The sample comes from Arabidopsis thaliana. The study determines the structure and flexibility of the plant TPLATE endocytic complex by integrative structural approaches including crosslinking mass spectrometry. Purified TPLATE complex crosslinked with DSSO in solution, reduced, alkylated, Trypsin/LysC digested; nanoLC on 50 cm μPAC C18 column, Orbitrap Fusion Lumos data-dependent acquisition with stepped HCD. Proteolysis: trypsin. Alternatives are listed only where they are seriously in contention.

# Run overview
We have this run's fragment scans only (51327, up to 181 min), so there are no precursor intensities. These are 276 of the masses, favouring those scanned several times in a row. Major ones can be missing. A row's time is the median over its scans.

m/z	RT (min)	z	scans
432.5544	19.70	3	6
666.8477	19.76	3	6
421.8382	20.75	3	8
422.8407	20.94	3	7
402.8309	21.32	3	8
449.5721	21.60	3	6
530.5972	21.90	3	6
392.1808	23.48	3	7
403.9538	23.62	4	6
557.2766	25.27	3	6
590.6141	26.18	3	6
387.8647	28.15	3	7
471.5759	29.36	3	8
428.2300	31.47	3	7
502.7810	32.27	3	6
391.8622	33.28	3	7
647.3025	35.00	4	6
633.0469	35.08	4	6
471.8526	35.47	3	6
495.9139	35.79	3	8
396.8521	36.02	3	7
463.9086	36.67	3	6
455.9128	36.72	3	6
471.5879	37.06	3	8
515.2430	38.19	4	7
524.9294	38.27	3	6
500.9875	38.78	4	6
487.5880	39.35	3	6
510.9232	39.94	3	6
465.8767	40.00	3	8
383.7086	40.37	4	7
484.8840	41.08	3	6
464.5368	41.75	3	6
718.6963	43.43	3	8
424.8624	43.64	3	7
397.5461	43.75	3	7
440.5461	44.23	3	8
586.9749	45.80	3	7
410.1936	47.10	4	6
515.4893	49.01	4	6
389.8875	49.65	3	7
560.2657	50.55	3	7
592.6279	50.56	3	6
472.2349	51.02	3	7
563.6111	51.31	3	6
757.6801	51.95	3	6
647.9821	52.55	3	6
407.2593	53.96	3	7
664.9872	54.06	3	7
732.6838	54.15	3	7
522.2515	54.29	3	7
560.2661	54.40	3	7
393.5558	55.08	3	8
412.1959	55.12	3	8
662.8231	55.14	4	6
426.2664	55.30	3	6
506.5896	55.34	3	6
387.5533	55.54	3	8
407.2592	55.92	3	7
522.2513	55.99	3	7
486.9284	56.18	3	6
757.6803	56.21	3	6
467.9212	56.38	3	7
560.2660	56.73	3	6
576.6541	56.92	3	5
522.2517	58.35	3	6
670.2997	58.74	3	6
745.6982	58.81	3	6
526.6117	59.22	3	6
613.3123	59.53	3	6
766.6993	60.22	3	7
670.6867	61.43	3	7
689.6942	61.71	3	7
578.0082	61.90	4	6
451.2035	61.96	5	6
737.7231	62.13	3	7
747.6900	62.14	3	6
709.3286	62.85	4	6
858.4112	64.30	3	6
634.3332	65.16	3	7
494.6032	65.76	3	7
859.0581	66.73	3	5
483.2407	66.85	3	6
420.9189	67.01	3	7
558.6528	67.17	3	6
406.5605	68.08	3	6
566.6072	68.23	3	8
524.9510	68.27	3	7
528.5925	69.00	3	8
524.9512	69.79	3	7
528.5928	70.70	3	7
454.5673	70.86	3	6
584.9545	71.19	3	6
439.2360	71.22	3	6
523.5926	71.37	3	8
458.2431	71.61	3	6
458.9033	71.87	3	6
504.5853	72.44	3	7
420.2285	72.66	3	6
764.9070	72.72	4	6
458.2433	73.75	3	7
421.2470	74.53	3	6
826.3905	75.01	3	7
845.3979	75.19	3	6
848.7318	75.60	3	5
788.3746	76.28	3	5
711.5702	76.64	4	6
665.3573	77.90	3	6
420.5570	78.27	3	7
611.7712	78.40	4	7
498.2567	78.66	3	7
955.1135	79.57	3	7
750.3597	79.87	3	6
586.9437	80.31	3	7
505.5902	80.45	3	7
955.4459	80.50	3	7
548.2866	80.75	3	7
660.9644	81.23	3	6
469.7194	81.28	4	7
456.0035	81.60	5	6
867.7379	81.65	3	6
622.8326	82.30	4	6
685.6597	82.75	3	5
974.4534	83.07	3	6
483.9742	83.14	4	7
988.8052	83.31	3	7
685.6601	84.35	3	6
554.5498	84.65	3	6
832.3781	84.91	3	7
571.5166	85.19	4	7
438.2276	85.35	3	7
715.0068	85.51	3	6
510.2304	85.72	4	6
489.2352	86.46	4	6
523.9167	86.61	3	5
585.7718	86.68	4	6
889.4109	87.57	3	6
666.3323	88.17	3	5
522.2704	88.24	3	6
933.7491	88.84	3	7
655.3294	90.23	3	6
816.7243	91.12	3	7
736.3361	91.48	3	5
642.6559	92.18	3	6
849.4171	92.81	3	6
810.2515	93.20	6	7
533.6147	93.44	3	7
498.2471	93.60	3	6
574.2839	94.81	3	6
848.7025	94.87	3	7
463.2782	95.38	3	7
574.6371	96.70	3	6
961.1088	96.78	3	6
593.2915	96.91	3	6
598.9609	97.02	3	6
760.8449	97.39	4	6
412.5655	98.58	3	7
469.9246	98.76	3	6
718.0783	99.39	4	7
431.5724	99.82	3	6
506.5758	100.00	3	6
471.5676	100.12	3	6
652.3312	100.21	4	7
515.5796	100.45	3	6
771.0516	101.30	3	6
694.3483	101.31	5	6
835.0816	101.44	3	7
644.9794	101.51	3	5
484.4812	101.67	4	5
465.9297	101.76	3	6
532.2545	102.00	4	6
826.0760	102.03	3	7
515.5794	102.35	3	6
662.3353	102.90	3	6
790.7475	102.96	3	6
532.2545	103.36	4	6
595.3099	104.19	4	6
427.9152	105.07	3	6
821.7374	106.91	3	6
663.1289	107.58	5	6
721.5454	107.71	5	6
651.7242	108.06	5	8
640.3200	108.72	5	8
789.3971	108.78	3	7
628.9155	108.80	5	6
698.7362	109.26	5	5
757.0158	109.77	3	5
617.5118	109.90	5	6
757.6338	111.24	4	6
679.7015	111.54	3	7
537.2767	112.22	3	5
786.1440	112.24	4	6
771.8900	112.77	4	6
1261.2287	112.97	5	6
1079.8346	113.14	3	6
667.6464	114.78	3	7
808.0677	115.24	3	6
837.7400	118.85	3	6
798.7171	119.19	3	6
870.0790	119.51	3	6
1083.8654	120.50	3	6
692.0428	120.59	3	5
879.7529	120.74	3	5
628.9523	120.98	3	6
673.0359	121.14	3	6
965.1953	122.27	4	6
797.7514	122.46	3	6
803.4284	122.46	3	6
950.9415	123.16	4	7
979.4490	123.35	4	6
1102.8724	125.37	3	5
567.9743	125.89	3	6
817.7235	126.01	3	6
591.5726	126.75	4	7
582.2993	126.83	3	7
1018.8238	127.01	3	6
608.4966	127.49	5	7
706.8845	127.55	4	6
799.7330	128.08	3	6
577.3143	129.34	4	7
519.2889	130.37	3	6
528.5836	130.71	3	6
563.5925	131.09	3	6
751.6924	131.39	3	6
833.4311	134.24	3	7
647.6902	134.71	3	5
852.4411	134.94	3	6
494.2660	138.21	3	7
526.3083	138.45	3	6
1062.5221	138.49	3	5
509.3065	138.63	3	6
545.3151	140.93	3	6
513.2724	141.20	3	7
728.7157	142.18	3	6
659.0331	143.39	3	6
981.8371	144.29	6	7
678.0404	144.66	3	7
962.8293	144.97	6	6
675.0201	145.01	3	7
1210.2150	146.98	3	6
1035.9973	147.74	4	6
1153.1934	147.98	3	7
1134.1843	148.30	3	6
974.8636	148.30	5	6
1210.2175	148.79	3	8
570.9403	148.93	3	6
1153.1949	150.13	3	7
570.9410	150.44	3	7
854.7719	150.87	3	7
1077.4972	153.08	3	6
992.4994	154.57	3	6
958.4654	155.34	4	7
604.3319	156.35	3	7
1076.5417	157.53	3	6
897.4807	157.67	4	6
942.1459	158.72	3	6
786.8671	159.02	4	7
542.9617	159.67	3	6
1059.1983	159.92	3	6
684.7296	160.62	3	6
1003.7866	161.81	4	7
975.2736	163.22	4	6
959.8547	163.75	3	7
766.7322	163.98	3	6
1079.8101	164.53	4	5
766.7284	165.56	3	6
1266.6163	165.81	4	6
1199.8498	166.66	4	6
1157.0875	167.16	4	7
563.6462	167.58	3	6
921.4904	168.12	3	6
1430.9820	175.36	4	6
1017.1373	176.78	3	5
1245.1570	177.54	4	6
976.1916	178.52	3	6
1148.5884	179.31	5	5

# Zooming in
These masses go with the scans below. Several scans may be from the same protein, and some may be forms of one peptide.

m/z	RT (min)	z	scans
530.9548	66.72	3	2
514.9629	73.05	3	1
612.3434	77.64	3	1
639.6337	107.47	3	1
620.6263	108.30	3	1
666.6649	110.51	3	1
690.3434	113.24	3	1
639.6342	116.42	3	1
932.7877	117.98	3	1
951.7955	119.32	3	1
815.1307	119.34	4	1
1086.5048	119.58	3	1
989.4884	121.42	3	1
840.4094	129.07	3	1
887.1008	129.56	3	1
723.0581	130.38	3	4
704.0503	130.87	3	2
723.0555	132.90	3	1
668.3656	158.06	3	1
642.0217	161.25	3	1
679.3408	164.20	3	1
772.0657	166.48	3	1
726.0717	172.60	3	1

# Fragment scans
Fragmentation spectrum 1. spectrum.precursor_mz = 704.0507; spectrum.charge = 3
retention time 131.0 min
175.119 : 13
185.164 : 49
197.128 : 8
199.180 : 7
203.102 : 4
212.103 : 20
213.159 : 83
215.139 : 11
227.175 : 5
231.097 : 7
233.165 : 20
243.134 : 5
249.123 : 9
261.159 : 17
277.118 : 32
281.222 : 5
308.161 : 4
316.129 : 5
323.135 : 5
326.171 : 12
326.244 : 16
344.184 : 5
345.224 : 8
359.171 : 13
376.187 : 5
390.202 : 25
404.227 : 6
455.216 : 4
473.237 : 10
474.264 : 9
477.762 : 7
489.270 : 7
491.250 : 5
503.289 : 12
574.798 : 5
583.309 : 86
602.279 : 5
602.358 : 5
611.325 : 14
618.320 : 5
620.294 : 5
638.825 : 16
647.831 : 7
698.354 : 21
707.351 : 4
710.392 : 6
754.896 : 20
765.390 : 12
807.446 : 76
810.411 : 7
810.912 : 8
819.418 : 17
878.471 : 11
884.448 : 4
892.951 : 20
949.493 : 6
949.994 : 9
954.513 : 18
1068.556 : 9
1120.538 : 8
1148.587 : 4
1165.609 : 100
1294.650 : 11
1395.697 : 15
Plausible peptides: {"VLIFEITEPNFPVHEAVR": 0.99}
Fragment assignments: y1+ = 175.12 | y3+ = 345.22 | y4+ = 474.26 | y5+ = 611.33 | y6+ = 710.39 | y7+ = 807.45 | y7++ = 404.23 | y8+ = 954.51 | y8++ = 477.76 | y9+ = 1068.56 | y10+ = 1165.61 | y10++ = 583.31 | y11+ = 1294.65 | y11++ = 647.83 | y12+ = 1395.70 | y12++ = 698.35 | y13++ = 754.90 | y14++ = 819.42 | y15++ = 892.95 | y16++ = 949.49 | b2+ = 213.16 | b3+ = 326.24 | b5+ = 602.36 | y10-NH3+ = 1148.59 | y10-NH3++ = 574.80 | y11-H2O++ = 638.83 | a2+ = 185.16 | internal PV = 197.13 | internal LI-CO = 199.18 | internal TE-CO = 203.10 | internal PN = 212.10 | internal IT = 215.14 | internal LI = 227.18 | internal TE = 231.10 | internal IF-CO = 233.17 | internal EI = 243.13 | internal FE-CO = 249.12 | internal IF = 261.16 | internal FE = 277.12 | internal EIT-H2O = 326.17 | internal EIT = 344.18 | internal PNF = 359.17 | internal IFE = 390.20 | internal FEIT = 491.25 | internal LIFE = 503.29 | y16++ M+1 = 949.99

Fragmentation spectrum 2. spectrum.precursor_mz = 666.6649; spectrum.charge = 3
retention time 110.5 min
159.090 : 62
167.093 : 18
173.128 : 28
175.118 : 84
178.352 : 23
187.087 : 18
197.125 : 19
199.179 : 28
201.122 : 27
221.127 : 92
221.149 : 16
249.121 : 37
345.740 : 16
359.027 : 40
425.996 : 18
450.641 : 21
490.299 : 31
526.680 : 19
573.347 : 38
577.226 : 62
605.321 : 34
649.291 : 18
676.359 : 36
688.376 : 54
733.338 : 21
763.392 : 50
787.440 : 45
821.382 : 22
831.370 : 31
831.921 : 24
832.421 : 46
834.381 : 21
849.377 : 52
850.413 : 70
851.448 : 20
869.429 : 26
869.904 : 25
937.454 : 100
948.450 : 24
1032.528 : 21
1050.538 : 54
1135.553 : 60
Plausible peptides: {"TFSPPGDFVLSSSADTTIR": 0.99}
Fragment assignments: y1+ = 175.12 | y4+ = 490.30 | y5+ = 605.32 | y6+ = 676.36 | y7+ = 763.39 | y8+ = 850.41 | y9+ = 937.45 | y10+ = 1050.54 | y16++ = 831.92 | b2+ = 249.12 | b8+ = 849.38 | b9+ = 948.45 | y8-H2O+ = 832.42 | y10-H2O+ = 1032.53 | b8-H2O+ = 831.37 | a2+ = 221.13 | a8+ = 821.38 | internal LS-CO = 173.13 | internal LS = 201.12

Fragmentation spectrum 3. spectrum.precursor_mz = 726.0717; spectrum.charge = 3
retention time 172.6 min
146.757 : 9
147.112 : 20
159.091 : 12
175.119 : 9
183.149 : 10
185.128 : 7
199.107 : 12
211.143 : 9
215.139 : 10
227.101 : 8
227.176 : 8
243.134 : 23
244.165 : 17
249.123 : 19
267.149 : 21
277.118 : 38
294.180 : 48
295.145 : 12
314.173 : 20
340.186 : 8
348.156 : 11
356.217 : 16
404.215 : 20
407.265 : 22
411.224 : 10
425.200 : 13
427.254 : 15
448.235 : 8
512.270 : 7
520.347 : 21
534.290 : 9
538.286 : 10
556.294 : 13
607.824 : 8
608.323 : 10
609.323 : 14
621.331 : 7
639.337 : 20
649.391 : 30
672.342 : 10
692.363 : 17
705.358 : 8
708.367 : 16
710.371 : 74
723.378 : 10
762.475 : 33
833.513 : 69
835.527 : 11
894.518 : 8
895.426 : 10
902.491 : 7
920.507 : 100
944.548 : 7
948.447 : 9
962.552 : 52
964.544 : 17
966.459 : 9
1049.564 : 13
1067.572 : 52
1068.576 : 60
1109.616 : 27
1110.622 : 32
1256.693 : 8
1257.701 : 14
Plausible peptides: {"TPTPEIAPLFFEALELLFK": 0.99}
Fragment assignments: y1+ = 147.11 | y2+ = 294.18 | y3+ = 407.27 | y4+ = 520.35 | y5+ = 649.39 | y6+ = 762.48 | y7+ = 833.51 | y8+ = 962.55 | y9+ = 1109.62 | y10+ = 1256.69 | b2+ = 199.11 | b6+ = 639.34 | b7+ = 710.37 | b9+ = 920.51 | b10+ = 1067.57 | y8-H2O+ = 944.55 | b7-H2O+ = 692.36 | b9-H2O+ = 902.49 | b10-H2O+ = 1049.56 | internal PL-CO = 183.15 | internal IA = 185.13 | internal PL = 211.14 | internal EI-CO = 215.14 | internal PE = 227.10 | internal LL = 227.18 | internal EI = 243.13 | internal FE-CO = 249.12 | internal FF-CO = 267.15 | internal FE = 277.12 | internal FF = 295.15 | internal EIA = 314.17 | internal PEI = 340.19 | internal FEA = 348.16 | internal LEL = 356.22 | internal PEIA = 411.22 | internal PTPE = 425.20 | internal ALEL = 427.25 | internal PTPEI = 538.29 | internal PTPEIA = 609.32 | internal PLFFEA = 705.36 | b10+ M+1 = 1068.58 | y9+ M+1 = 1110.62

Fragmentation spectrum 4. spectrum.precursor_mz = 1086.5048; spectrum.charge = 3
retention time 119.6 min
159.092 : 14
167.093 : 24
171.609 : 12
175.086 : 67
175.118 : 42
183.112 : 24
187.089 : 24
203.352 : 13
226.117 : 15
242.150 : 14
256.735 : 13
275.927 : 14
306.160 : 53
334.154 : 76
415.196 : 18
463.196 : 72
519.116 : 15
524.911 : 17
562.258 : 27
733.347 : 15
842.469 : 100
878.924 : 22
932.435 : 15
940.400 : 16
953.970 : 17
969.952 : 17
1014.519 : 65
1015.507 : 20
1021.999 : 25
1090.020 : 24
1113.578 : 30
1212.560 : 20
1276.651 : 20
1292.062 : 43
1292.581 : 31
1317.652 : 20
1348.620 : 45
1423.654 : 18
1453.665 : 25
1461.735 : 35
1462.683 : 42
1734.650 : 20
Plausible peptides: {"FWEVIC(cam)DEHGIDH(cam)TGQYVGDSPLQLER": 0.35}
Fragment assignments: y1+ = 175.12 | y7+ = 842.47 | y9+ = 1014.52 | y10+ = 1113.58 | y11+ = 1276.65 | y13+ = 1461.74 | y15++ = 878.92 | y19++ = 1090.02 | y22++ = 1292.06 | y23++ = 1348.62 | y24+++ = 932.44 | y25++ = 1462.68 | b2+ = 334.15 | b3+ = 463.20 | b4+ = 562.26 | y25-H2O++ = 1453.67 | a2+ = 306.16 | internal LQ = 242.15 | internal WEV = 415.20 | Imm-W = 159.09

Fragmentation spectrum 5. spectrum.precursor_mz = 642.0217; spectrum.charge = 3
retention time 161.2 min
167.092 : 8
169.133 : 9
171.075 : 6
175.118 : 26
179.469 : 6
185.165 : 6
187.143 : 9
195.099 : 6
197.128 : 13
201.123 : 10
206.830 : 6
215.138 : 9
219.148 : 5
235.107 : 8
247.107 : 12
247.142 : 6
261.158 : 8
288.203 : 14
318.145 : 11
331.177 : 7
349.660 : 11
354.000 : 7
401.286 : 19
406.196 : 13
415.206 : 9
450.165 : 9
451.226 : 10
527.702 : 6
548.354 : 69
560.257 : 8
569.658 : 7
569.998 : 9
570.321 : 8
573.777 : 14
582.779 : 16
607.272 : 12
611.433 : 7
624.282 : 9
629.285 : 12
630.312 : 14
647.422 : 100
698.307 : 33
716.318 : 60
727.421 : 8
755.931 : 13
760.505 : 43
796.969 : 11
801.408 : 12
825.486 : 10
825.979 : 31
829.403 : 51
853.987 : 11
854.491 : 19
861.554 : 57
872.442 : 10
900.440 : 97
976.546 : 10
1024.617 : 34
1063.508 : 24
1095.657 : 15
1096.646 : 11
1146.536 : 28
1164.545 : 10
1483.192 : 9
Plausible peptides: {"RDDLESLAYTLVFLLR": 0.99}
Fragment assignments: y1+ = 175.12 | y2+ = 288.20 | y3+ = 401.29 | y4+ = 548.35 | y5+ = 647.42 | y6+ = 760.51 | y7+ = 861.55 | y8+ = 1024.62 | y9+ = 1095.66 | b5+ = 629.29 | b6+ = 716.32 | b7+ = 829.40 | b7++ = 415.21 | b8+ = 900.44 | b9+ = 1063.51 | b10+ = 1164.55 | b10++ = 582.78 | b6-H2O+ = 698.31 | b6-H2O++ = 349.66 | b7-H2O++ = 406.20 | b10-H2O+ = 1146.54 | b10-H2O++ = 573.78 | b11-H2O++ = 630.31 | a7+ = 801.41 | a8+ = 872.44 | internal TL-CO = 187.14 | internal TL-H2O = 197.13 | internal SL = 201.12 | internal TL = 215.14 | internal VF-CO = 219.15 | internal AY = 235.11 | internal VF = 247.14 | internal FL = 261.16

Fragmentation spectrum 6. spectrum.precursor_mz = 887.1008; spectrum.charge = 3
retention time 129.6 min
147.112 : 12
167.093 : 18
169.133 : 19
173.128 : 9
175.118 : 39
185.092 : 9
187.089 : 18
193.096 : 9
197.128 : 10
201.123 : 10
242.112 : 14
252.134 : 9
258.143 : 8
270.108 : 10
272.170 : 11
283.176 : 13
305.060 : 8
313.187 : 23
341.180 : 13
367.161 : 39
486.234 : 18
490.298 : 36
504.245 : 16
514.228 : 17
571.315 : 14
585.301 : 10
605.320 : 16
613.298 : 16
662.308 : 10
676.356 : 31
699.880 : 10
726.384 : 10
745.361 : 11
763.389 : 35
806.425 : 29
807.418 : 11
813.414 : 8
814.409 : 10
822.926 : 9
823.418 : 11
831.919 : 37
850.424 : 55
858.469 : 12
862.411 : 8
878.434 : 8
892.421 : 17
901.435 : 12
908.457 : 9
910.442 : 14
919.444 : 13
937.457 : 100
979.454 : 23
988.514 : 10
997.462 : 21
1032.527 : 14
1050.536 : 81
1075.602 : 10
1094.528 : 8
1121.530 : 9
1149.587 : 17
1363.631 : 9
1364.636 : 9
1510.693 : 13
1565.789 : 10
Relative to scan 2, this peptide measures about 661.31 Da heavier. Shared peaks include that scan's y4+, y5+, y6+, y7+, y8+, y9+, y10+ and y16++. Shifted by that mass: that scan's b2+ to 910.44 (b9+ here), b8+ to 1510.69 (b15+ here).
Plausible peptides: {"SGPVYSATFSPPGDFVLSSSADTTIR": 0.99}
Fragment assignments: y1+ = 175.12 | y4+ = 490.30 | y5+ = 605.32 | y6+ = 676.36 | y7+ = 763.39 | y8+ = 850.42 | y9+ = 937.46 | y10+ = 1050.54 | y15+ = 1565.79 | y16++ = 831.92 | b3+ = 242.11 | b4+ = 341.18 | b5+ = 504.25 | b7+ = 662.31 | b9+ = 910.44 | b10+ = 997.46 | b11+ = 1094.53 | b14+ = 1363.63 | b15+ = 1510.69 | y9-H2O+ = 919.44 | y10-H2O+ = 1032.53 | y16-H2O++ = 822.93 | y16-NH3++ = 823.42 | b5-H2O+ = 486.23 | b8-H2O+ = 745.36 | b9-H2O+ = 892.42 | b10-H2O+ = 979.45 | a4+ = 313.19 | internal PV-CO = 169.13 | internal LS-CO = 173.13 | internal SP = 185.09 | internal PV = 197.13 | internal LS = 201.12 | internal PPG = 252.13 | internal PGD = 270.11 | internal PPGD = 367.16 | internal PPGDF = 514.23 | internal PPGDFV = 613.30 | b14+ M+1 = 1364.64

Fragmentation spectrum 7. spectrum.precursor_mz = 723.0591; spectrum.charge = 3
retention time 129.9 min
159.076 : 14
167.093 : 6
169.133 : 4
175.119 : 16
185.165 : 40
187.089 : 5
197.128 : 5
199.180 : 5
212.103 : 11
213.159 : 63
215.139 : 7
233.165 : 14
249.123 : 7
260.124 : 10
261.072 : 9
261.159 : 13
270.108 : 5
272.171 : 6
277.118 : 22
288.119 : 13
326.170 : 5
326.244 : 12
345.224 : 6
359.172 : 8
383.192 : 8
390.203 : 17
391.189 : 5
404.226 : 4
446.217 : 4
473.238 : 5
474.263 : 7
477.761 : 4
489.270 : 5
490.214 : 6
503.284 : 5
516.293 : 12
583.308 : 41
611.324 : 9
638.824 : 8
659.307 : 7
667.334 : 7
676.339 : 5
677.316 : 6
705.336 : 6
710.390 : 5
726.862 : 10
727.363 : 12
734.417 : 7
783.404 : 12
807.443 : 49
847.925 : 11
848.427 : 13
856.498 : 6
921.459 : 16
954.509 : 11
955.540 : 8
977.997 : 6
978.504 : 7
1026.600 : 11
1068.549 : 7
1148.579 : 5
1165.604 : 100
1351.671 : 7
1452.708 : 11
Against scan 1, this peptide measures about 57.03 Da heavier. The peaks in common include that scan's y6+, y7+, y7++, y8+, y8++, y9+, y10+ and y10++. Shifted by that mass, divided by the ion's charge: that scan's y11+ to 1351.67, y11++ to 676.34, y12+ to 1452.71, y12++ to 726.86, y13++ to 783.40.
Plausible peptides: {"VLIFEITE(cam)PNFPVHEAVR": 0.90}
Fragment assignments: y1+ = 175.12 | y3+ = 345.22 | y4+ = 474.26 | y5+ = 611.32 | y6+ = 710.39 | y7+ = 807.44 | y7++ = 404.23 | y8+ = 954.51 | y8++ = 477.76 | y9+ = 1068.55 | y10+ = 1165.60 | y10++ = 583.31 | y11+ = 1351.67 | y11++ = 676.34 | y12+ = 1452.71 | y12++ = 726.86 | y13++ = 783.40 | y14++ = 847.93 | y15++ = 921.46 | y16++ = 978.00 | b2+ = 213.16 | b3+ = 326.24 | y10-NH3+ = 1148.58 | y11-H2O++ = 667.33 | a2+ = 185.17 | internal PV-CO = 169.13 | internal PV = 197.13 | internal PN = 212.10 | internal IT = 215.14 | internal IF-CO = 233.17 | internal FE-CO = 249.12 | internal TE(cam)-CO = 260.12 | internal IF = 261.16 | internal TE(cam)-H2O = 270.11 | internal FE = 277.12 | internal TE(cam) = 288.12 | internal PNF = 359.17 | internal IFE = 390.20 | internal LIFE = 503.28 | y12++ M+1 = 727.36 | y14++ M+1 = 848.43 | y16++ M+1 = 978.50

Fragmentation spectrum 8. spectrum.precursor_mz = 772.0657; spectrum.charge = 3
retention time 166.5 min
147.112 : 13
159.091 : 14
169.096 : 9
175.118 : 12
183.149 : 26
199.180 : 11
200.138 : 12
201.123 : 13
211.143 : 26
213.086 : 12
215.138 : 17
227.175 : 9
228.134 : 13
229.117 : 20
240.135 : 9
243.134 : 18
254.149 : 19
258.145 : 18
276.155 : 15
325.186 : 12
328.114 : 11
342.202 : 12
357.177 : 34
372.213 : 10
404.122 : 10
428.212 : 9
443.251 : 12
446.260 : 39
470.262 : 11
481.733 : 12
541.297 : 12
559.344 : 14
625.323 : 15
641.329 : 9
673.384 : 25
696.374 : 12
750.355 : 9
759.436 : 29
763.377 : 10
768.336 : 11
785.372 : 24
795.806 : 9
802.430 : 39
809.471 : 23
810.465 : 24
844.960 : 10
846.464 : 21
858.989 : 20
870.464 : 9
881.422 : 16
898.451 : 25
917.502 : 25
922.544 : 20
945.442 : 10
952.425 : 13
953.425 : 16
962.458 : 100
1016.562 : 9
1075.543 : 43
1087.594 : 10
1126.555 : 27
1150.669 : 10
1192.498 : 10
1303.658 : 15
Plausible peptides: {"LENLAEDLLDLLC(cam)ENLGLEK": 0.99}
Fragment assignments: y1+ = 147.11 | y2+ = 276.16 | y4+ = 446.26 | y5+ = 559.34 | y6+ = 673.38 | y7+ = 802.43 | y8+ = 962.46 | y8++ = 481.73 | y9+ = 1075.54 | y11+ = 1303.66 | b2+ = 243.13 | b3+ = 357.18 | b4+ = 470.26 | b5+ = 541.30 | b7+ = 785.37 | b8+ = 898.45 | b10+ = 1126.56 | y2-H2O+ = 258.15 | y3-NH3+ = 372.21 | y8-NH3+ = 945.44 | b7-NH3+ = 768.34 | b8-NH3+ = 881.42 | a2+ = 215.14 | internal LL-CO = 199.18 | internal NL-CO = 200.14 | internal DL-CO = 201.12 | internal LL = 227.18 | internal NL = 228.13 | internal DL = 229.12 | internal DLL = 342.20 | internal C(cam)EN = 404.12 | internal ENLA = 428.21

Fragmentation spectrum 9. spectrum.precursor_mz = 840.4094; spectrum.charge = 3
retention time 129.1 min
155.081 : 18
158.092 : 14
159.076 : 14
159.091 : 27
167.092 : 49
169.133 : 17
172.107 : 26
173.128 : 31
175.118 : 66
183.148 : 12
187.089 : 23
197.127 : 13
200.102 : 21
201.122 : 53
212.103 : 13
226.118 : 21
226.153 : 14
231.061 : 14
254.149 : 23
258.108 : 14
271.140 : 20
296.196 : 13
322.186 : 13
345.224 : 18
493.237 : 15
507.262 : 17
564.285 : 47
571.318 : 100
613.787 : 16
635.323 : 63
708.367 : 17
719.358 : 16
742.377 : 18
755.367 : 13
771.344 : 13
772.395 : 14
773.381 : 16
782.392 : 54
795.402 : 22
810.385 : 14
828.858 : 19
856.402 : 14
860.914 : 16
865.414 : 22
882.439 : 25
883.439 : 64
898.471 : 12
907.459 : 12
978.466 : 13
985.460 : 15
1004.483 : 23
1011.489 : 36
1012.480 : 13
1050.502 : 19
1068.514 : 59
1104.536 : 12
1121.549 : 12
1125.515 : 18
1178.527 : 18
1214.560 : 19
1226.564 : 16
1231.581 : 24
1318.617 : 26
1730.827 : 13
Plausible peptides: {"TVVSFNAAPAGWSYGQTFAGGQFR": 0.99}
Fragment assignments: y1+ = 175.12 | y2+ = 322.19 | y4+ = 507.26 | y5+ = 564.29 | y6+ = 635.32 | y7+ = 782.39 | y8+ = 883.44 | y9+ = 1011.49 | y10+ = 1068.51 | y11+ = 1231.58 | y12+ = 1318.62 | y16++ = 865.41 | b2+ = 201.12 | y1-NH3+ = 158.09 | y10-H2O+ = 1050.50 | y11-NH3+ = 1214.56 | y16-H2O++ = 856.40 | b8-H2O+ = 772.40 | b8-NH3+ = 773.38 | a2+ = 173.13 | internal PAG = 226.12 | Imm-W = 159.09

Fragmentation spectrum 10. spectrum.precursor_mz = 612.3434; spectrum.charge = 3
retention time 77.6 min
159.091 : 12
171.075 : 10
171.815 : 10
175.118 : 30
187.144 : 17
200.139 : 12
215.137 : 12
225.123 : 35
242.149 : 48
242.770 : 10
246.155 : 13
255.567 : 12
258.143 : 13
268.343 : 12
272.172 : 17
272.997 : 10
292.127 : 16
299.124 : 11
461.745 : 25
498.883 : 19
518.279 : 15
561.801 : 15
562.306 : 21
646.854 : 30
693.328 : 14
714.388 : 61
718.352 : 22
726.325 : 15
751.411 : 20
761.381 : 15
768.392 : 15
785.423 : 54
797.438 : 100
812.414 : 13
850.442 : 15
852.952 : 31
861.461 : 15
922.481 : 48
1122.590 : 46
Plausible peptides: {"LQSTLAVSLHAPNQSLR": 0.99}
Fragment assignments: y1+ = 175.12 | y6+ = 714.39 | y7+ = 785.42 | y8+ = 922.48 | y8++ = 461.75 | y10+ = 1122.59 | y10++ = 561.80 | y12++ = 646.85 | y15++ = 797.44 | y16++ = 861.46 | b2+ = 242.15 | y7-NH3+ = 768.39 | y16-NH3++ = 852.95 | b2-NH3+ = 225.12 | internal TL-CO = 187.14 | internal TL = 215.14 | internal AVS = 258.14 | y10++ M+1 = 562.31

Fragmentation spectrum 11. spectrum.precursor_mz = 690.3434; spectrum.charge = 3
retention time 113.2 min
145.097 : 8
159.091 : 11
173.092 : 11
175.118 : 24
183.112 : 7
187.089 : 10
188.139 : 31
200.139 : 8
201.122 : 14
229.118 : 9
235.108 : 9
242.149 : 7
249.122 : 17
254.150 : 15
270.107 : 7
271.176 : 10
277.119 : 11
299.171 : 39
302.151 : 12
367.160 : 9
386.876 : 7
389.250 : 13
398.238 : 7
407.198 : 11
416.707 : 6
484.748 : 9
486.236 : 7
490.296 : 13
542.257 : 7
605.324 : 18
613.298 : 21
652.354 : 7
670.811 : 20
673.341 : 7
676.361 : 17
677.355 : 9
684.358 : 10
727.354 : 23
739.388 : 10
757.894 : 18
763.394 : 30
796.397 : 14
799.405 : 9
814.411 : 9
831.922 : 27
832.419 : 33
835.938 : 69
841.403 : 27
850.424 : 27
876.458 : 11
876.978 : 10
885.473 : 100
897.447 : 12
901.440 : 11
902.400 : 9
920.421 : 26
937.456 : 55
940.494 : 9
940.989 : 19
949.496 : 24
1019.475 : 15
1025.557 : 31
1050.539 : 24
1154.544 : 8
Relative to scan 2, this peptide measures about 71.04 Da heavier. Shared peaks include scan 2's y4+, y5+, y6+, y7+, y8+, y9+, y10+ and y16++. Moved by the same mass: scan 2's b8+ to 920.42 (b9+ here), b9+ to 1019.48 (b10+ here).
Plausible peptides: {"ATFSPPGDFVLSSSADTTIR": 0.99}
Fragment assignments: y1+ = 175.12 | y3+ = 389.25 | y4+ = 490.30 | y5+ = 605.32 | y6+ = 676.36 | y7+ = 763.39 | y8+ = 850.42 | y9+ = 937.46 | y10+ = 1050.54 | y16++ = 831.92 | b2+ = 173.09 | b9+ = 920.42 | b10+ = 1019.48 | y2-NH3+ = 271.18 | y8-H2O+ = 832.42 | y8-H2O++ = 416.71 | b3-H2O+ = 302.15 | b5-H2O+ = 486.24 | b9-H2O+ = 902.40 | a2+ = 145.10 | internal PGD = 270.11 | internal PPGD = 367.16 | internal PPGDFV = 613.30

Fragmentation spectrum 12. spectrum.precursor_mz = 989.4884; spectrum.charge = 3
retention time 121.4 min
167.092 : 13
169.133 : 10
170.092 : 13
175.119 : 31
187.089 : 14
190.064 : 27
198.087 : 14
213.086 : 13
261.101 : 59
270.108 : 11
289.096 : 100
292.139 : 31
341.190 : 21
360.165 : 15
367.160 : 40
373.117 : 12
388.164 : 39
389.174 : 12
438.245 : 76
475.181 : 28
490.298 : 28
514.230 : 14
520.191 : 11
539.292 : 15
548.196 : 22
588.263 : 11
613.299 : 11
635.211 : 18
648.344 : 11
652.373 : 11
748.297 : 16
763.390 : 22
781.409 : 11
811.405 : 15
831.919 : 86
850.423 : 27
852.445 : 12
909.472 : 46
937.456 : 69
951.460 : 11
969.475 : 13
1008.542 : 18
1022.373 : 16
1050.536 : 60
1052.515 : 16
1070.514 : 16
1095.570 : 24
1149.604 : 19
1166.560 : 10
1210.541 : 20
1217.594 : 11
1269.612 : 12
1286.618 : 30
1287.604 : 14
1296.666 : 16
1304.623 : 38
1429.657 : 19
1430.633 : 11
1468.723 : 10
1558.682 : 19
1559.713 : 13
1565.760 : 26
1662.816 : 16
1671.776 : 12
Relative to scan 6, this peptide measures about 307.16 Da heavier. Recurring here: scan 6's y1+, y4+, y7+, y8+, y9+, y10+, y15+ and y16++. Moved by the same mass: scan 6's b4+ to 648.34 (b7+ here), b5+ to 811.41 (b8+ here), b7+ to 969.48 (b10+ here), b9+ to 1217.59 (b12+ here), b10+ to 1304.62 (b13+ here).
Plausible peptides: {"LGHSGPVYSATFSPPGDFVLSSSADTTIR": 0.99}
Fragment assignments: y1+ = 175.12 | y4+ = 490.30 | y7+ = 763.39 | y8+ = 850.42 | y9+ = 937.46 | y10+ = 1050.54 | y11+ = 1149.60 | y12+ = 1296.67 | y14+ = 1468.72 | y15+ = 1565.76 | y16+ = 1662.82 | y16++ = 831.92 | y25++ = 1286.62 | b7+ = 648.34 | b8+ = 811.41 | b10+ = 969.48 | b11+ = 1070.51 | b12+ = 1217.59 | b13+ = 1304.62 | b10-H2O+ = 951.46 | b11-H2O+ = 1052.52 | internal PGD = 270.11 | internal PPGD = 367.16 | internal PPGDF = 514.23 | internal PPGDFV = 613.30

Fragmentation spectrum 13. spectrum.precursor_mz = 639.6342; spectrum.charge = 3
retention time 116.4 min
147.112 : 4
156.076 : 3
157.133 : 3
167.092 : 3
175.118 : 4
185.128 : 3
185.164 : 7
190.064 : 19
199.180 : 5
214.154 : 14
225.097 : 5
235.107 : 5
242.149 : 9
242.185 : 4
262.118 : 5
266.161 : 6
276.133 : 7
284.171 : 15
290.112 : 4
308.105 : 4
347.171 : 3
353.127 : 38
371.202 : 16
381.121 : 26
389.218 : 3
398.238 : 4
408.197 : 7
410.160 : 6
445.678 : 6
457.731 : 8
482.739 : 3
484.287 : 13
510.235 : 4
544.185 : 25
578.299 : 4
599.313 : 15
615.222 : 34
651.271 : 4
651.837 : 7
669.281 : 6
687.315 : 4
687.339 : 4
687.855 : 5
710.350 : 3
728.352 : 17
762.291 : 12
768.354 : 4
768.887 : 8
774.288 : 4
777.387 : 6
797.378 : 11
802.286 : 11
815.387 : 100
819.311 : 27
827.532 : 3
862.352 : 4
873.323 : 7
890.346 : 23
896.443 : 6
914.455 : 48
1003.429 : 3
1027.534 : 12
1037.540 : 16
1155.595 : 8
Plausible peptides: {"(cam)-C(cam)YYAFGALVSEDLSHK": 0.75}
Fragment assignments: y1+ = 147.11 | y2+ = 284.17 | y3+ = 371.20 | y4+ = 484.29 | y5+ = 599.31 | y6+ = 728.35 | y7+ = 815.39 | y7++ = 408.20 | y8+ = 914.46 | y8++ = 457.73 | y9+ = 1027.53 | y11+ = 1155.60 | y11++ = 578.30 | y12++ = 651.84 | y14++ = 768.89 | b2+ = 381.12 | b3+ = 544.19 | b4+ = 615.22 | b5+ = 762.29 | b6+ = 819.31 | b7+ = 890.35 | b8+ = 1003.43 | y2-H2O+ = 266.16 | y6-H2O+ = 710.35 | y7-H2O+ = 797.38 | y8-H2O+ = 896.44 | a1+ = 190.06 | a2+ = 353.13 | a7+ = 862.35 | internal AL-CO = 157.13 | internal AL = 185.13 | internal SH = 225.10 | internal YA = 235.11 | internal GAL = 242.15 | internal AFG = 276.13 | internal AFGA = 347.17 | internal FGAL = 389.22

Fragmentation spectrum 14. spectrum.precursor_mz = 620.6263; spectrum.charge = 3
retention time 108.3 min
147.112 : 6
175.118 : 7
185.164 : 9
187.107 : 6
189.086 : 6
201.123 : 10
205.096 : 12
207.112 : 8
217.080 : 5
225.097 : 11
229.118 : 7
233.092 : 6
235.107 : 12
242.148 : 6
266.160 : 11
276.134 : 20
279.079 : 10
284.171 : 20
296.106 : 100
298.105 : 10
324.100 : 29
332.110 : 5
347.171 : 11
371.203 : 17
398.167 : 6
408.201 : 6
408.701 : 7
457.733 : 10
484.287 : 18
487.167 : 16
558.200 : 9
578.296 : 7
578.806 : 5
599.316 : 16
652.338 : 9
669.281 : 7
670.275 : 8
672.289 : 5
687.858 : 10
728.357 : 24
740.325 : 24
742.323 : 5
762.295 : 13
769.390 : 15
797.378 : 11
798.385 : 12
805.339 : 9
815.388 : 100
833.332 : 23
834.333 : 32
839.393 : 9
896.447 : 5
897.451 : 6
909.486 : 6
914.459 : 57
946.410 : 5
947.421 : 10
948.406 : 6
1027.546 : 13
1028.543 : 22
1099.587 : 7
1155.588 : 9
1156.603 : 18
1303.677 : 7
Plausible peptides: {"C(cam)YYAFGALVSEDLSHK": 0.99}
Fragment assignments: y1+ = 147.11 | y2+ = 284.17 | y3+ = 371.20 | y4+ = 484.29 | y5+ = 599.32 | y6+ = 728.36 | y7+ = 815.39 | y7++ = 408.20 | y8+ = 914.46 | y8++ = 457.73 | y9+ = 1027.55 | y11+ = 1155.59 | y11++ = 578.30 | b2+ = 324.10 | b3+ = 487.17 | b4+ = 558.20 | b6+ = 762.30 | b7+ = 833.33 | b8+ = 946.41 | y2-H2O+ = 266.16 | y7-H2O+ = 797.38 | y8-H2O+ = 896.45 | a2+ = 296.11 | a7+ = 805.34 | internal VS = 187.11 | internal SE-CO = 189.09 | internal LS = 201.12 | internal FG = 205.10 | internal YA-CO = 207.11 | internal SE = 217.08 | internal SH = 225.10 | internal DL = 229.12 | internal YA = 235.11 | internal GAL = 242.15 | internal AFG = 276.13 | internal SED = 332.11 | internal AFGA = 347.17 | y8-H2O+ M+1 = 897.45

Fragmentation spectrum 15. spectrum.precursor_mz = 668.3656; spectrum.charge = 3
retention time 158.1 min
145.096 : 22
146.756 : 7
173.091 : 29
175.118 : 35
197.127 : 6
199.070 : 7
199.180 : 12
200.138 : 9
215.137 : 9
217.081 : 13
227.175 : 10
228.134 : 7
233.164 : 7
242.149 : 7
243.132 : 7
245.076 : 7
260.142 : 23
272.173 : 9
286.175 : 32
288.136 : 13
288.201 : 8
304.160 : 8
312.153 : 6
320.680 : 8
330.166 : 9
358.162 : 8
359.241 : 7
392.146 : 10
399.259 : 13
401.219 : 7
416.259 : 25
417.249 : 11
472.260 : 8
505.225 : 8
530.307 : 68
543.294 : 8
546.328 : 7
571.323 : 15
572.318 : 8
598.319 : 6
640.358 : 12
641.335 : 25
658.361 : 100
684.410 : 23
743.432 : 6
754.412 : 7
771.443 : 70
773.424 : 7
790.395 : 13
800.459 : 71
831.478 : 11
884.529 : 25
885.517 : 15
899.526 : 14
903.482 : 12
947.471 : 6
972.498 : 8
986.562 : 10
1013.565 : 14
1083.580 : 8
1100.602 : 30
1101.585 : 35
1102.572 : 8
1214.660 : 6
Plausible peptides: {"TALLFDELSELLQNGALR": 0.99}
Fragment assignments: y1+ = 175.12 | y2+ = 288.20 | y3+ = 359.24 | y4+ = 416.26 | y5+ = 530.31 | y6+ = 658.36 | y7+ = 771.44 | y8+ = 884.53 | y9+ = 1013.57 | y10+ = 1100.60 | b2+ = 173.09 | b3+ = 286.18 | b4+ = 399.26 | b5+ = 546.33 | b7+ = 790.40 | b8+ = 903.48 | y6-NH3+ = 641.34 | y7-NH3+ = 754.41 | y10-NH3+ = 1083.58 | b9-H2O+ = 972.50 | a2+ = 145.10 | internal SE-H2O = 199.07 | internal LL-CO = 199.18 | internal EL-CO = 215.14 | internal SE = 217.08 | internal LL = 227.18 | internal LQ = 242.15 | internal EL = 243.13 | internal DE = 245.08 | internal ELS-H2O = 312.15 | internal ELS = 330.17 | internal DEL = 358.16 | internal FDE = 392.15 | internal LFDE = 505.23

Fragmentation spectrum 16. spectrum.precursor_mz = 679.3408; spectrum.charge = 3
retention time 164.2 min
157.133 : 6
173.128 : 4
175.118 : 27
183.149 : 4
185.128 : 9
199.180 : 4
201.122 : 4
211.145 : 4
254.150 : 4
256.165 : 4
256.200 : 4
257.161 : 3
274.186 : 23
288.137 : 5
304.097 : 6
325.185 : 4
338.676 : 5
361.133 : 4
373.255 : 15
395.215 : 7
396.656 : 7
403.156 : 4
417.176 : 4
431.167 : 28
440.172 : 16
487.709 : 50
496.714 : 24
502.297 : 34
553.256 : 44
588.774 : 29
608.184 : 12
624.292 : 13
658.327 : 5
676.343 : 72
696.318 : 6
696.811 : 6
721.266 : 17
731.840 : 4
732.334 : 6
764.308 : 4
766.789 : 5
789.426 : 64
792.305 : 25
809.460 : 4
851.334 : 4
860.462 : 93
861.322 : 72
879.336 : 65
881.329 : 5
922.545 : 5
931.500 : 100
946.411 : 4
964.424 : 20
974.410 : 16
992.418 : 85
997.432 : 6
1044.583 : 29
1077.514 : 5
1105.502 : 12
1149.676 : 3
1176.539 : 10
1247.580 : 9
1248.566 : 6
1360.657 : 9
Plausible peptides: {"M(ox)GISTETQQIAASEAAQKR": 0.90}
Fragment assignments: y1+ = 175.12 | y7+ = 789.43 | y7++ = 395.22 | y8+ = 860.46 | y9+ = 931.50 | y10+ = 1044.58 | b9+ = 992.42 | b10+ = 1105.50 | b11+ = 1176.54 | b12+ = 1247.58 | b3-CH4SO+ = 254.15 | b9-H2O+ = 974.41 | internal IAA = 256.17

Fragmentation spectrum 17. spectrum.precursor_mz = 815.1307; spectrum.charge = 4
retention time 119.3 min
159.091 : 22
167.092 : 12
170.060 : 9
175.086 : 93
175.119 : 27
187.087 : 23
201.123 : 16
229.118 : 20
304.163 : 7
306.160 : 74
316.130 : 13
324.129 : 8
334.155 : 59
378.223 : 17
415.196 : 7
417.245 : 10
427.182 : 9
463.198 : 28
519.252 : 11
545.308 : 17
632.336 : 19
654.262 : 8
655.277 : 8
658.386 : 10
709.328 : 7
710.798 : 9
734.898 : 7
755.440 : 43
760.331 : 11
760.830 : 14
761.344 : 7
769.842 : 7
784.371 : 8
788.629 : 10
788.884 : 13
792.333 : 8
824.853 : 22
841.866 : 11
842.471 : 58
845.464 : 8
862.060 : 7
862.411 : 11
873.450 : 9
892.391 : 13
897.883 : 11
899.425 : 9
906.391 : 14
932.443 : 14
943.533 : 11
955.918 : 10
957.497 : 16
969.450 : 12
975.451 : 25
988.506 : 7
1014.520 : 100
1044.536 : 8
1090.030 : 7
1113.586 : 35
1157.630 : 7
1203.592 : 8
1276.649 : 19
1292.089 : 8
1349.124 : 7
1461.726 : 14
Plausible peptides: {"FWEVIC(cam)DEHGIDH(cam)TGQYVGDSPLQLER": 0.35, "FWEVIC(cam)DEH(cam)GIDHTGQYVGDSPLQLER": 0.35}
Fragment assignments, assuming the first: y1+ = 175.12 | y2+ = 304.16 | y3+ = 417.25 | y4+ = 545.31 | y5+ = 658.39 | y6+ = 755.44 | y6++ = 378.22 | y7+ = 842.47 | y8+ = 957.50 | y9+ = 1014.52 | y10+ = 1113.59 | y11+ = 1276.65 | y13+ = 1461.73 | y19++ = 1090.03 | y22++ = 1292.09 | y24+++ = 932.44 | y25+++ = 975.45 | b2+ = 334.16 | b3+ = 463.20 | a2+ = 306.16 | internal EV-CO = 201.12 | internal EV = 229.12 | internal WE = 316.13 | internal EHG = 324.13 | internal WEV = 415.20 | Imm-W = 159.09

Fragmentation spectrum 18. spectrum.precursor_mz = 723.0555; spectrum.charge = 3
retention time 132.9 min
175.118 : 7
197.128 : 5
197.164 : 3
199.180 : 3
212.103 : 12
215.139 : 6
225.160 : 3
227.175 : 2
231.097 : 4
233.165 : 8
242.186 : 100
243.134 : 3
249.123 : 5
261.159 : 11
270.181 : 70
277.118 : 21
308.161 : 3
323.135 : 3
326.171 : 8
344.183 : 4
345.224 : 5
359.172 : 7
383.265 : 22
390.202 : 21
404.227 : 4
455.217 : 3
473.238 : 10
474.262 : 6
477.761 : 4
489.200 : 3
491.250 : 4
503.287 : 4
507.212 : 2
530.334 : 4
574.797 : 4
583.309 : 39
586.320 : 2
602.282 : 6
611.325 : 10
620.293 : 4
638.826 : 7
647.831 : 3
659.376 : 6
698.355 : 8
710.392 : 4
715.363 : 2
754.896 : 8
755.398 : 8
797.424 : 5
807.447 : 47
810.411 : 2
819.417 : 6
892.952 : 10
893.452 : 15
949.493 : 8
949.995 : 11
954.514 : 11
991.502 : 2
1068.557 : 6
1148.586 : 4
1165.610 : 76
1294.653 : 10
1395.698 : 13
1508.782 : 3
Same precursor as scan 7, but 3 min later. A modification may sit on another residue here, which would move the fragments between the two sites. Recurring here: that scan's y6+, y7+, y7++, y8+, y8++, y9+, y10+ and y10++.
Plausible peptides: {"(cam)-VLIFEITEPNFPVHEAVR": 0.70}
Fragment assignments: y1+ = 175.12 | y3+ = 345.22 | y4+ = 474.26 | y5+ = 611.33 | y6+ = 710.39 | y7+ = 807.45 | y7++ = 404.23 | y8+ = 954.51 | y8++ = 477.76 | y9+ = 1068.56 | y10+ = 1165.61 | y10++ = 583.31 | y11+ = 1294.65 | y11++ = 647.83 | y12+ = 1395.70 | y12++ = 698.36 | y13+ = 1508.78 | y13++ = 754.90 | y14++ = 819.42 | y15++ = 892.95 | y16++ = 949.49 | b2+ = 270.18 | b3+ = 383.27 | b4+ = 530.33 | b5+ = 659.38 | y10-NH3+ = 1148.59 | y10-NH3++ = 574.80 | y11-H2O++ = 638.83 | y14-H2O++ = 810.41 | a2+ = 242.19 | internal PV = 197.13 | internal LI-CO = 199.18 | internal PN = 212.10 | internal IT = 215.14 | internal LI = 227.18 | internal TE = 231.10 | internal IF-CO = 233.17 | internal EI = 243.13 | internal FE-CO = 249.12 | internal IF = 261.16 | internal FE = 277.12 | internal EIT-H2O = 326.17 | internal EIT = 344.18 | internal PNF = 359.17 | internal IFE = 390.20 | internal FEIT = 491.25 | internal LIFE = 503.29 | y13++ M+1 = 755.40 | y15++ M+1 = 893.45 | y16++ M+1 = 950.00

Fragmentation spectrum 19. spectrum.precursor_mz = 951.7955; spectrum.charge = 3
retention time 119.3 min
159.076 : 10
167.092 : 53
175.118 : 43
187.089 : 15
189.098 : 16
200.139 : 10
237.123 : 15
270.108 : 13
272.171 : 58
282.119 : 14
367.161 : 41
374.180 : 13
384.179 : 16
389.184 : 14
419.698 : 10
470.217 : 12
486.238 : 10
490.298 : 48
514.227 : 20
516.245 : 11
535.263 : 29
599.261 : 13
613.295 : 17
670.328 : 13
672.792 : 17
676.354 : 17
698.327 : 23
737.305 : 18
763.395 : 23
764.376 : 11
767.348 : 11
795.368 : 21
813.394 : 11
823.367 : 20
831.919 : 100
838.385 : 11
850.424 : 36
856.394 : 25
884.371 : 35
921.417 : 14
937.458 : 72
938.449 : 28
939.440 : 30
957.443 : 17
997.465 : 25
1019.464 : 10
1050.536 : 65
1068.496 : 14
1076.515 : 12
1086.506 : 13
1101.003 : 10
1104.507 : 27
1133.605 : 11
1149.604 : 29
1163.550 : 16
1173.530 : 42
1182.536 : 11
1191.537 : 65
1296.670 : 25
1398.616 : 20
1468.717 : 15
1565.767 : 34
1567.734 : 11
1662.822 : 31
Against scan 12, the neutral mass is about 113.08 Da lighter. Shared peaks include scan 12's y9+, y10+, y11+, y12+, y14+, y15+, y16+ and y16++. Moved by the same mass: that scan's b7+ to 535.26 (b6+ here), b8+ to 698.33 (b7+ here), b10+ to 856.39 (b9+ here), b11+ to 957.44 (b10+ here), b12+ to 1104.51 (b11+ here).
Plausible peptides: {"GHSGPVYSATFSPPGDFVLSSSADTTIR": 0.99}
Fragment assignments: y1+ = 175.12 | y4+ = 490.30 | y6+ = 676.35 | y7+ = 763.40 | y8+ = 850.42 | y9+ = 937.46 | y10+ = 1050.54 | y11+ = 1149.60 | y12+ = 1296.67 | y14+ = 1468.72 | y15+ = 1565.77 | y16+ = 1662.82 | y16++ = 831.92 | b3+ = 282.12 | b6+ = 535.26 | b7+ = 698.33 | b9+ = 856.39 | b10+ = 957.44 | b11+ = 1104.51 | b12+ = 1191.54 | b24++ = 1182.54 | b8-H2O+ = 767.35 | b8-H2O++ = 384.18 | b9-H2O+ = 838.39 | b9-H2O++ = 419.70 | b10-H2O+ = 939.44 | b10-H2O++ = 470.22 | b11-H2O+ = 1086.51 | b12-H2O+ = 1173.53 | a2+ = 167.09 | a7+ = 670.33 | a11+ = 1076.52 | a12+ = 1163.55 | internal SA = 159.08 | internal PGD = 270.11 | internal PPGD = 367.16 | internal PPGDF = 514.23 | internal PGDFV = 516.25 | internal PPGDFV = 613.30

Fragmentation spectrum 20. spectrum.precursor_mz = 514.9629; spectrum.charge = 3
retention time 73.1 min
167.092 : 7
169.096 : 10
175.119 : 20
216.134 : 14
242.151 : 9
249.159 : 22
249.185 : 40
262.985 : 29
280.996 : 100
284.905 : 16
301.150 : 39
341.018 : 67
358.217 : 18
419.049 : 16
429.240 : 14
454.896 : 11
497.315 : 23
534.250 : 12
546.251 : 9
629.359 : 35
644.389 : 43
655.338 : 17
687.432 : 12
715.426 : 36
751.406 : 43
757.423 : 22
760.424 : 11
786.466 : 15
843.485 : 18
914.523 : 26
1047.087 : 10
Plausible peptides: {"RNLLFAAGAISKPAN": 0.99}
Fragment assignments: y3+ = 301.15 | y4+ = 429.24 | y6+ = 629.36 | y8+ = 757.42 | b4+ = 497.32 | b4++ = 249.16 | b5+ = 644.39 | b6+ = 715.43 | b6++ = 358.22 | b7+ = 786.47 | b8+ = 843.49 | b9+ = 914.52 | a6+ = 687.43 | internal PA = 169.10 | internal SK = 216.13 | internal GAI = 242.15

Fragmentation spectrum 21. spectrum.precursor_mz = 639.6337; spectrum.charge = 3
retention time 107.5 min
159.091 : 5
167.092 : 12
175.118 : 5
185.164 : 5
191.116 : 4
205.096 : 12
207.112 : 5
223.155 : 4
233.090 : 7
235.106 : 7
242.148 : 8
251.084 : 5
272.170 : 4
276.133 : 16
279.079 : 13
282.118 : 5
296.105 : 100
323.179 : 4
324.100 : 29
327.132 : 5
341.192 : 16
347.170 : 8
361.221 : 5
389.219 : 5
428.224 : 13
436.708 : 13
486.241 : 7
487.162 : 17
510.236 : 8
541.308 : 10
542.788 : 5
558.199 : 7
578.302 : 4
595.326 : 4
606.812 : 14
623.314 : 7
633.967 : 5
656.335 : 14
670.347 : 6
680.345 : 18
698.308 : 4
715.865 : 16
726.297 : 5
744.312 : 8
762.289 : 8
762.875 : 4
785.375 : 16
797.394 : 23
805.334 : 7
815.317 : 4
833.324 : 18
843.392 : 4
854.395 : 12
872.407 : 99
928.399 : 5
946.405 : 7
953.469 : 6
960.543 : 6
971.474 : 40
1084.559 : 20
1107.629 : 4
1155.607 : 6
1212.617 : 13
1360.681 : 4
Against scan 14, this peptide measures about 57.02 Da heavier. Shared peaks include that scan's b2+, b3+, b4+, b6+, b7+ and b8+. Moved by the same mass: that scan's y2+ to 341.19, y3+ to 428.22, y4+ to 541.31, y5+ to 656.34, y6+ to 785.38.
Plausible peptides: {"C(cam)YYAFGALVSEDLSH(cam)K": 0.75}
Fragment assignments: y2+ = 341.19 | y3+ = 428.22 | y4+ = 541.31 | y5+ = 656.34 | y6+ = 785.38 | y7+ = 872.41 | y7++ = 436.71 | y8+ = 971.47 | y8++ = 486.24 | y9+ = 1084.56 | y9++ = 542.79 | y10++ = 578.30 | y11+ = 1212.62 | y11++ = 606.81 | y12++ = 680.35 | y13++ = 715.87 | y14++ = 797.39 | b2+ = 324.10 | b3+ = 487.16 | b4+ = 558.20 | b6+ = 762.29 | b7+ = 833.32 | b8+ = 946.41 | y2-H2O+ = 323.18 | y7-H2O+ = 854.40 | y8-H2O+ = 953.47 | b7-H2O+ = 815.32 | b8-H2O+ = 928.40 | a2+ = 296.11 | a7+ = 805.33 | internal FG = 205.10 | internal YA-CO = 207.11 | internal YA = 235.11 | internal GAL = 242.15 | internal AFG = 276.13 | internal SH(cam) = 282.12 | internal YY = 327.13 | internal AFGA = 347.17 | internal FGAL = 389.22

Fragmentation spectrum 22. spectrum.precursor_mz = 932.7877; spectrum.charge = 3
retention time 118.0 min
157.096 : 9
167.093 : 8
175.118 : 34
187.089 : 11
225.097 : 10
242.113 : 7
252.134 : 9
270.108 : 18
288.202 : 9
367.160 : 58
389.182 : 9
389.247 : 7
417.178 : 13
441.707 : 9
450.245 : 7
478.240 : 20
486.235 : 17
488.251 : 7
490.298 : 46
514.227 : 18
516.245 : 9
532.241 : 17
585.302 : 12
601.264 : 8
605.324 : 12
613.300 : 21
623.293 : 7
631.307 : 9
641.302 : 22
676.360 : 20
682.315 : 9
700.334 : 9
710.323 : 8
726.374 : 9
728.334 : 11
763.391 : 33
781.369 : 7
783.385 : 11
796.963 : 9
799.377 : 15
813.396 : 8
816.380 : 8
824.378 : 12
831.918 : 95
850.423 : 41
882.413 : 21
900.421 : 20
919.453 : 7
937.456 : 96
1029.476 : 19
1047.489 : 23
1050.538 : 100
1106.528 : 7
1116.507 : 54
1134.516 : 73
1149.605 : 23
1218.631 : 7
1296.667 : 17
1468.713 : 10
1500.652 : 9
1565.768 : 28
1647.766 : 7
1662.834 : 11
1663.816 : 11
Relative to scan 19, the neutral mass is about 57.02 Da lighter. Recurring here: scan 19's y9+, y10+, y11+, y12+, y14+, y15+, y16+ and y16++. Shifted by that mass: scan 19's b3+ to 225.10 (b2+ here), b6+ to 478.24 (b5+ here), b7+ to 641.30 (b6+ here), b9+ to 799.38 (b8+ here), b10+ to 900.42 (b9+ here).
Plausible peptides: {"HSGPVYSATFSPPGDFVLSSSADTTIR": 0.99}
Fragment assignments: y1+ = 175.12 | y2+ = 288.20 | y3+ = 389.25 | y4+ = 490.30 | y5+ = 605.32 | y6+ = 676.36 | y7+ = 763.39 | y8+ = 850.42 | y9+ = 937.46 | y10+ = 1050.54 | y11+ = 1149.61 | y12+ = 1296.67 | y14+ = 1468.71 | y15+ = 1565.77 | y15++ = 783.39 | y16+ = 1662.83 | y16++ = 831.92 | b2+ = 225.10 | b5+ = 478.24 | b6+ = 641.30 | b7+ = 728.33 | b8+ = 799.38 | b9+ = 900.42 | b10+ = 1047.49 | b11+ = 1134.52 | b15+ = 1500.65 | b16++ = 824.38 | y9-H2O+ = 919.45 | b6-H2O+ = 623.29 | b7-H2O+ = 710.32 | b8-H2O+ = 781.37 | b9-H2O+ = 882.41 | b9-H2O++ = 441.71 | b10-H2O+ = 1029.48 | b11-H2O+ = 1116.51 | a5+ = 450.25 | a7+ = 700.33 | a11+ = 1106.53 | internal SGP = 242.11 | internal PPG = 252.13 | internal PGD = 270.11 | internal PPGD = 367.16 | internal PGDF = 417.18 | internal PPGDF = 514.23 | internal PGDFV = 516.25 | internal PPGDFV = 613.30

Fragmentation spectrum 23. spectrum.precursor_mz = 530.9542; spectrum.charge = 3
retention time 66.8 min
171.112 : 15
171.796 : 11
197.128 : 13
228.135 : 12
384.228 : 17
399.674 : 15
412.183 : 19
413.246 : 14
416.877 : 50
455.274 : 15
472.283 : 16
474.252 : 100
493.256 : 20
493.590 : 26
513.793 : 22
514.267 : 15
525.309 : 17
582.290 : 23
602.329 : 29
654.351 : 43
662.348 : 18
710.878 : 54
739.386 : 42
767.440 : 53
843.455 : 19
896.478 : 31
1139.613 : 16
Plausible peptides: {"LGPGQEIELEAHAVK": 0.99}
Fragment assignments: y5+ = 525.31 | y6+ = 654.35 | y7+ = 767.44 | y7++ = 384.23 | y8+ = 896.48 | y12++ = 662.35 | y13++ = 710.88 | y13+++ = 474.25 | y14++ = 739.39 | y14+++ = 493.26 | b2+ = 171.11 | b6+ = 582.29 | internal PGQE = 412.18 | y14+++ M+1 = 493.59

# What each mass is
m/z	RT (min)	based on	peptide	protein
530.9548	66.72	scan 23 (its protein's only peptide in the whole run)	LGPGQEIELEAHAVK	DNA-directed RNA polymerases I and III subunit RPAC1 (A0A7G2E410) (rests on one peptide)
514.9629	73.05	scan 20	RNLLFAAGAISKPAN	TAF5
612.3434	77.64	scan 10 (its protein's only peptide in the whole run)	LQSTLAVSLHAPNQSLR	Radical SAM superfamily protein (F4IVY6) (rests on one peptide)
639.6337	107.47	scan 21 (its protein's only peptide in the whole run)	C(cam)YYAFGALVSEDLSH(cam)K (uncertain)	MORF8, if the peptide is right (rests on one peptide)
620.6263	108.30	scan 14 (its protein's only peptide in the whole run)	C(cam)YYAFGALVSEDLSHK	MORF8 (rests on one peptide)
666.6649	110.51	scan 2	TFSPPGDFVLSSSADTTIR	TAF5
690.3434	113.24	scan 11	ATFSPPGDFVLSSSADTTIR	TAF5
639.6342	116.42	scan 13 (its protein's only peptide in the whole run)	(cam)-C(cam)YYAFGALVSEDLSHK (uncertain)	MORF8, if the peptide is right (rests on one peptide)
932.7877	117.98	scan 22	HSGPVYSATFSPPGDFVLSSSADTTIR	TAF5
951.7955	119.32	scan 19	GHSGPVYSATFSPPGDFVLSSSADTTIR	TAF5
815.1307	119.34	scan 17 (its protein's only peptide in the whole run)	FWEVIC(cam)DEHGIDH(cam)TGQYVGDSPLQLER (only a guess)	TUBB4, if the peptide is right (rests on one peptide)
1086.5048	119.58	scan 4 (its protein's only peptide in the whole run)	FWEVIC(cam)DEHGIDH(cam)TGQYVGDSPLQLER (only a guess)	TUBB4, if the peptide is right (rests on one peptide)
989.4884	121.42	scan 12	LGHSGPVYSATFSPPGDFVLSSSADTTIR	TAF5
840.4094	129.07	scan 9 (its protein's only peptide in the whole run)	TVVSFNAAPAGWSYGQTFAGGQFR	EXPA10 (rests on one peptide)
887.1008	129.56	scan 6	SGPVYSATFSPPGDFVLSSSADTTIR	TAF5
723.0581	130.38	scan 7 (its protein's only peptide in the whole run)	VLIFEITE(cam)PNFPVHEAVR	DRT111 (rests on one peptide)
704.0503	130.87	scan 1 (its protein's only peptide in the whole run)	VLIFEITEPNFPVHEAVR	DRT111 (rests on one peptide)
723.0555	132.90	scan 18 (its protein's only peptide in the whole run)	(cam)-VLIFEITEPNFPVHEAVR (uncertain)	DRT111, if the peptide is right (rests on one peptide)
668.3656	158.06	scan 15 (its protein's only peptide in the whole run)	TALLFDELSELLQNGALR	BTB/POZ domain-containing protein (F4JKX0) (rests on one peptide)
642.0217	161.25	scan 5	RDDLESLAYTLVFLLR	non-specific serine/threonine protein kinase (A0A7G2EDA2)
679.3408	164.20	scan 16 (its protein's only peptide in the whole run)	M(ox)GISTETQQIAASEAAQKR	Aurora kinase (A0A178VY38) (rests on one peptide)
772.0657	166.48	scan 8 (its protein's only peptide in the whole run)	LENLAEDLLDLLC(cam)ENLGLEK	ACO2 (rests on one peptide)
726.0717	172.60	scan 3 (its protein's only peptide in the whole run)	TPTPEIAPLFFEALELLFK	BETAB-AD (rests on one peptide)

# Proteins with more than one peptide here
- Scans 2, 6, 11, 12, 19, 20 and 22: 7 peptides of Transcription initiation factor TFIID subunit 5 (TAF5, Q6S7B0). These scans cover residues 415-443 and 655-669 of its 669 residues.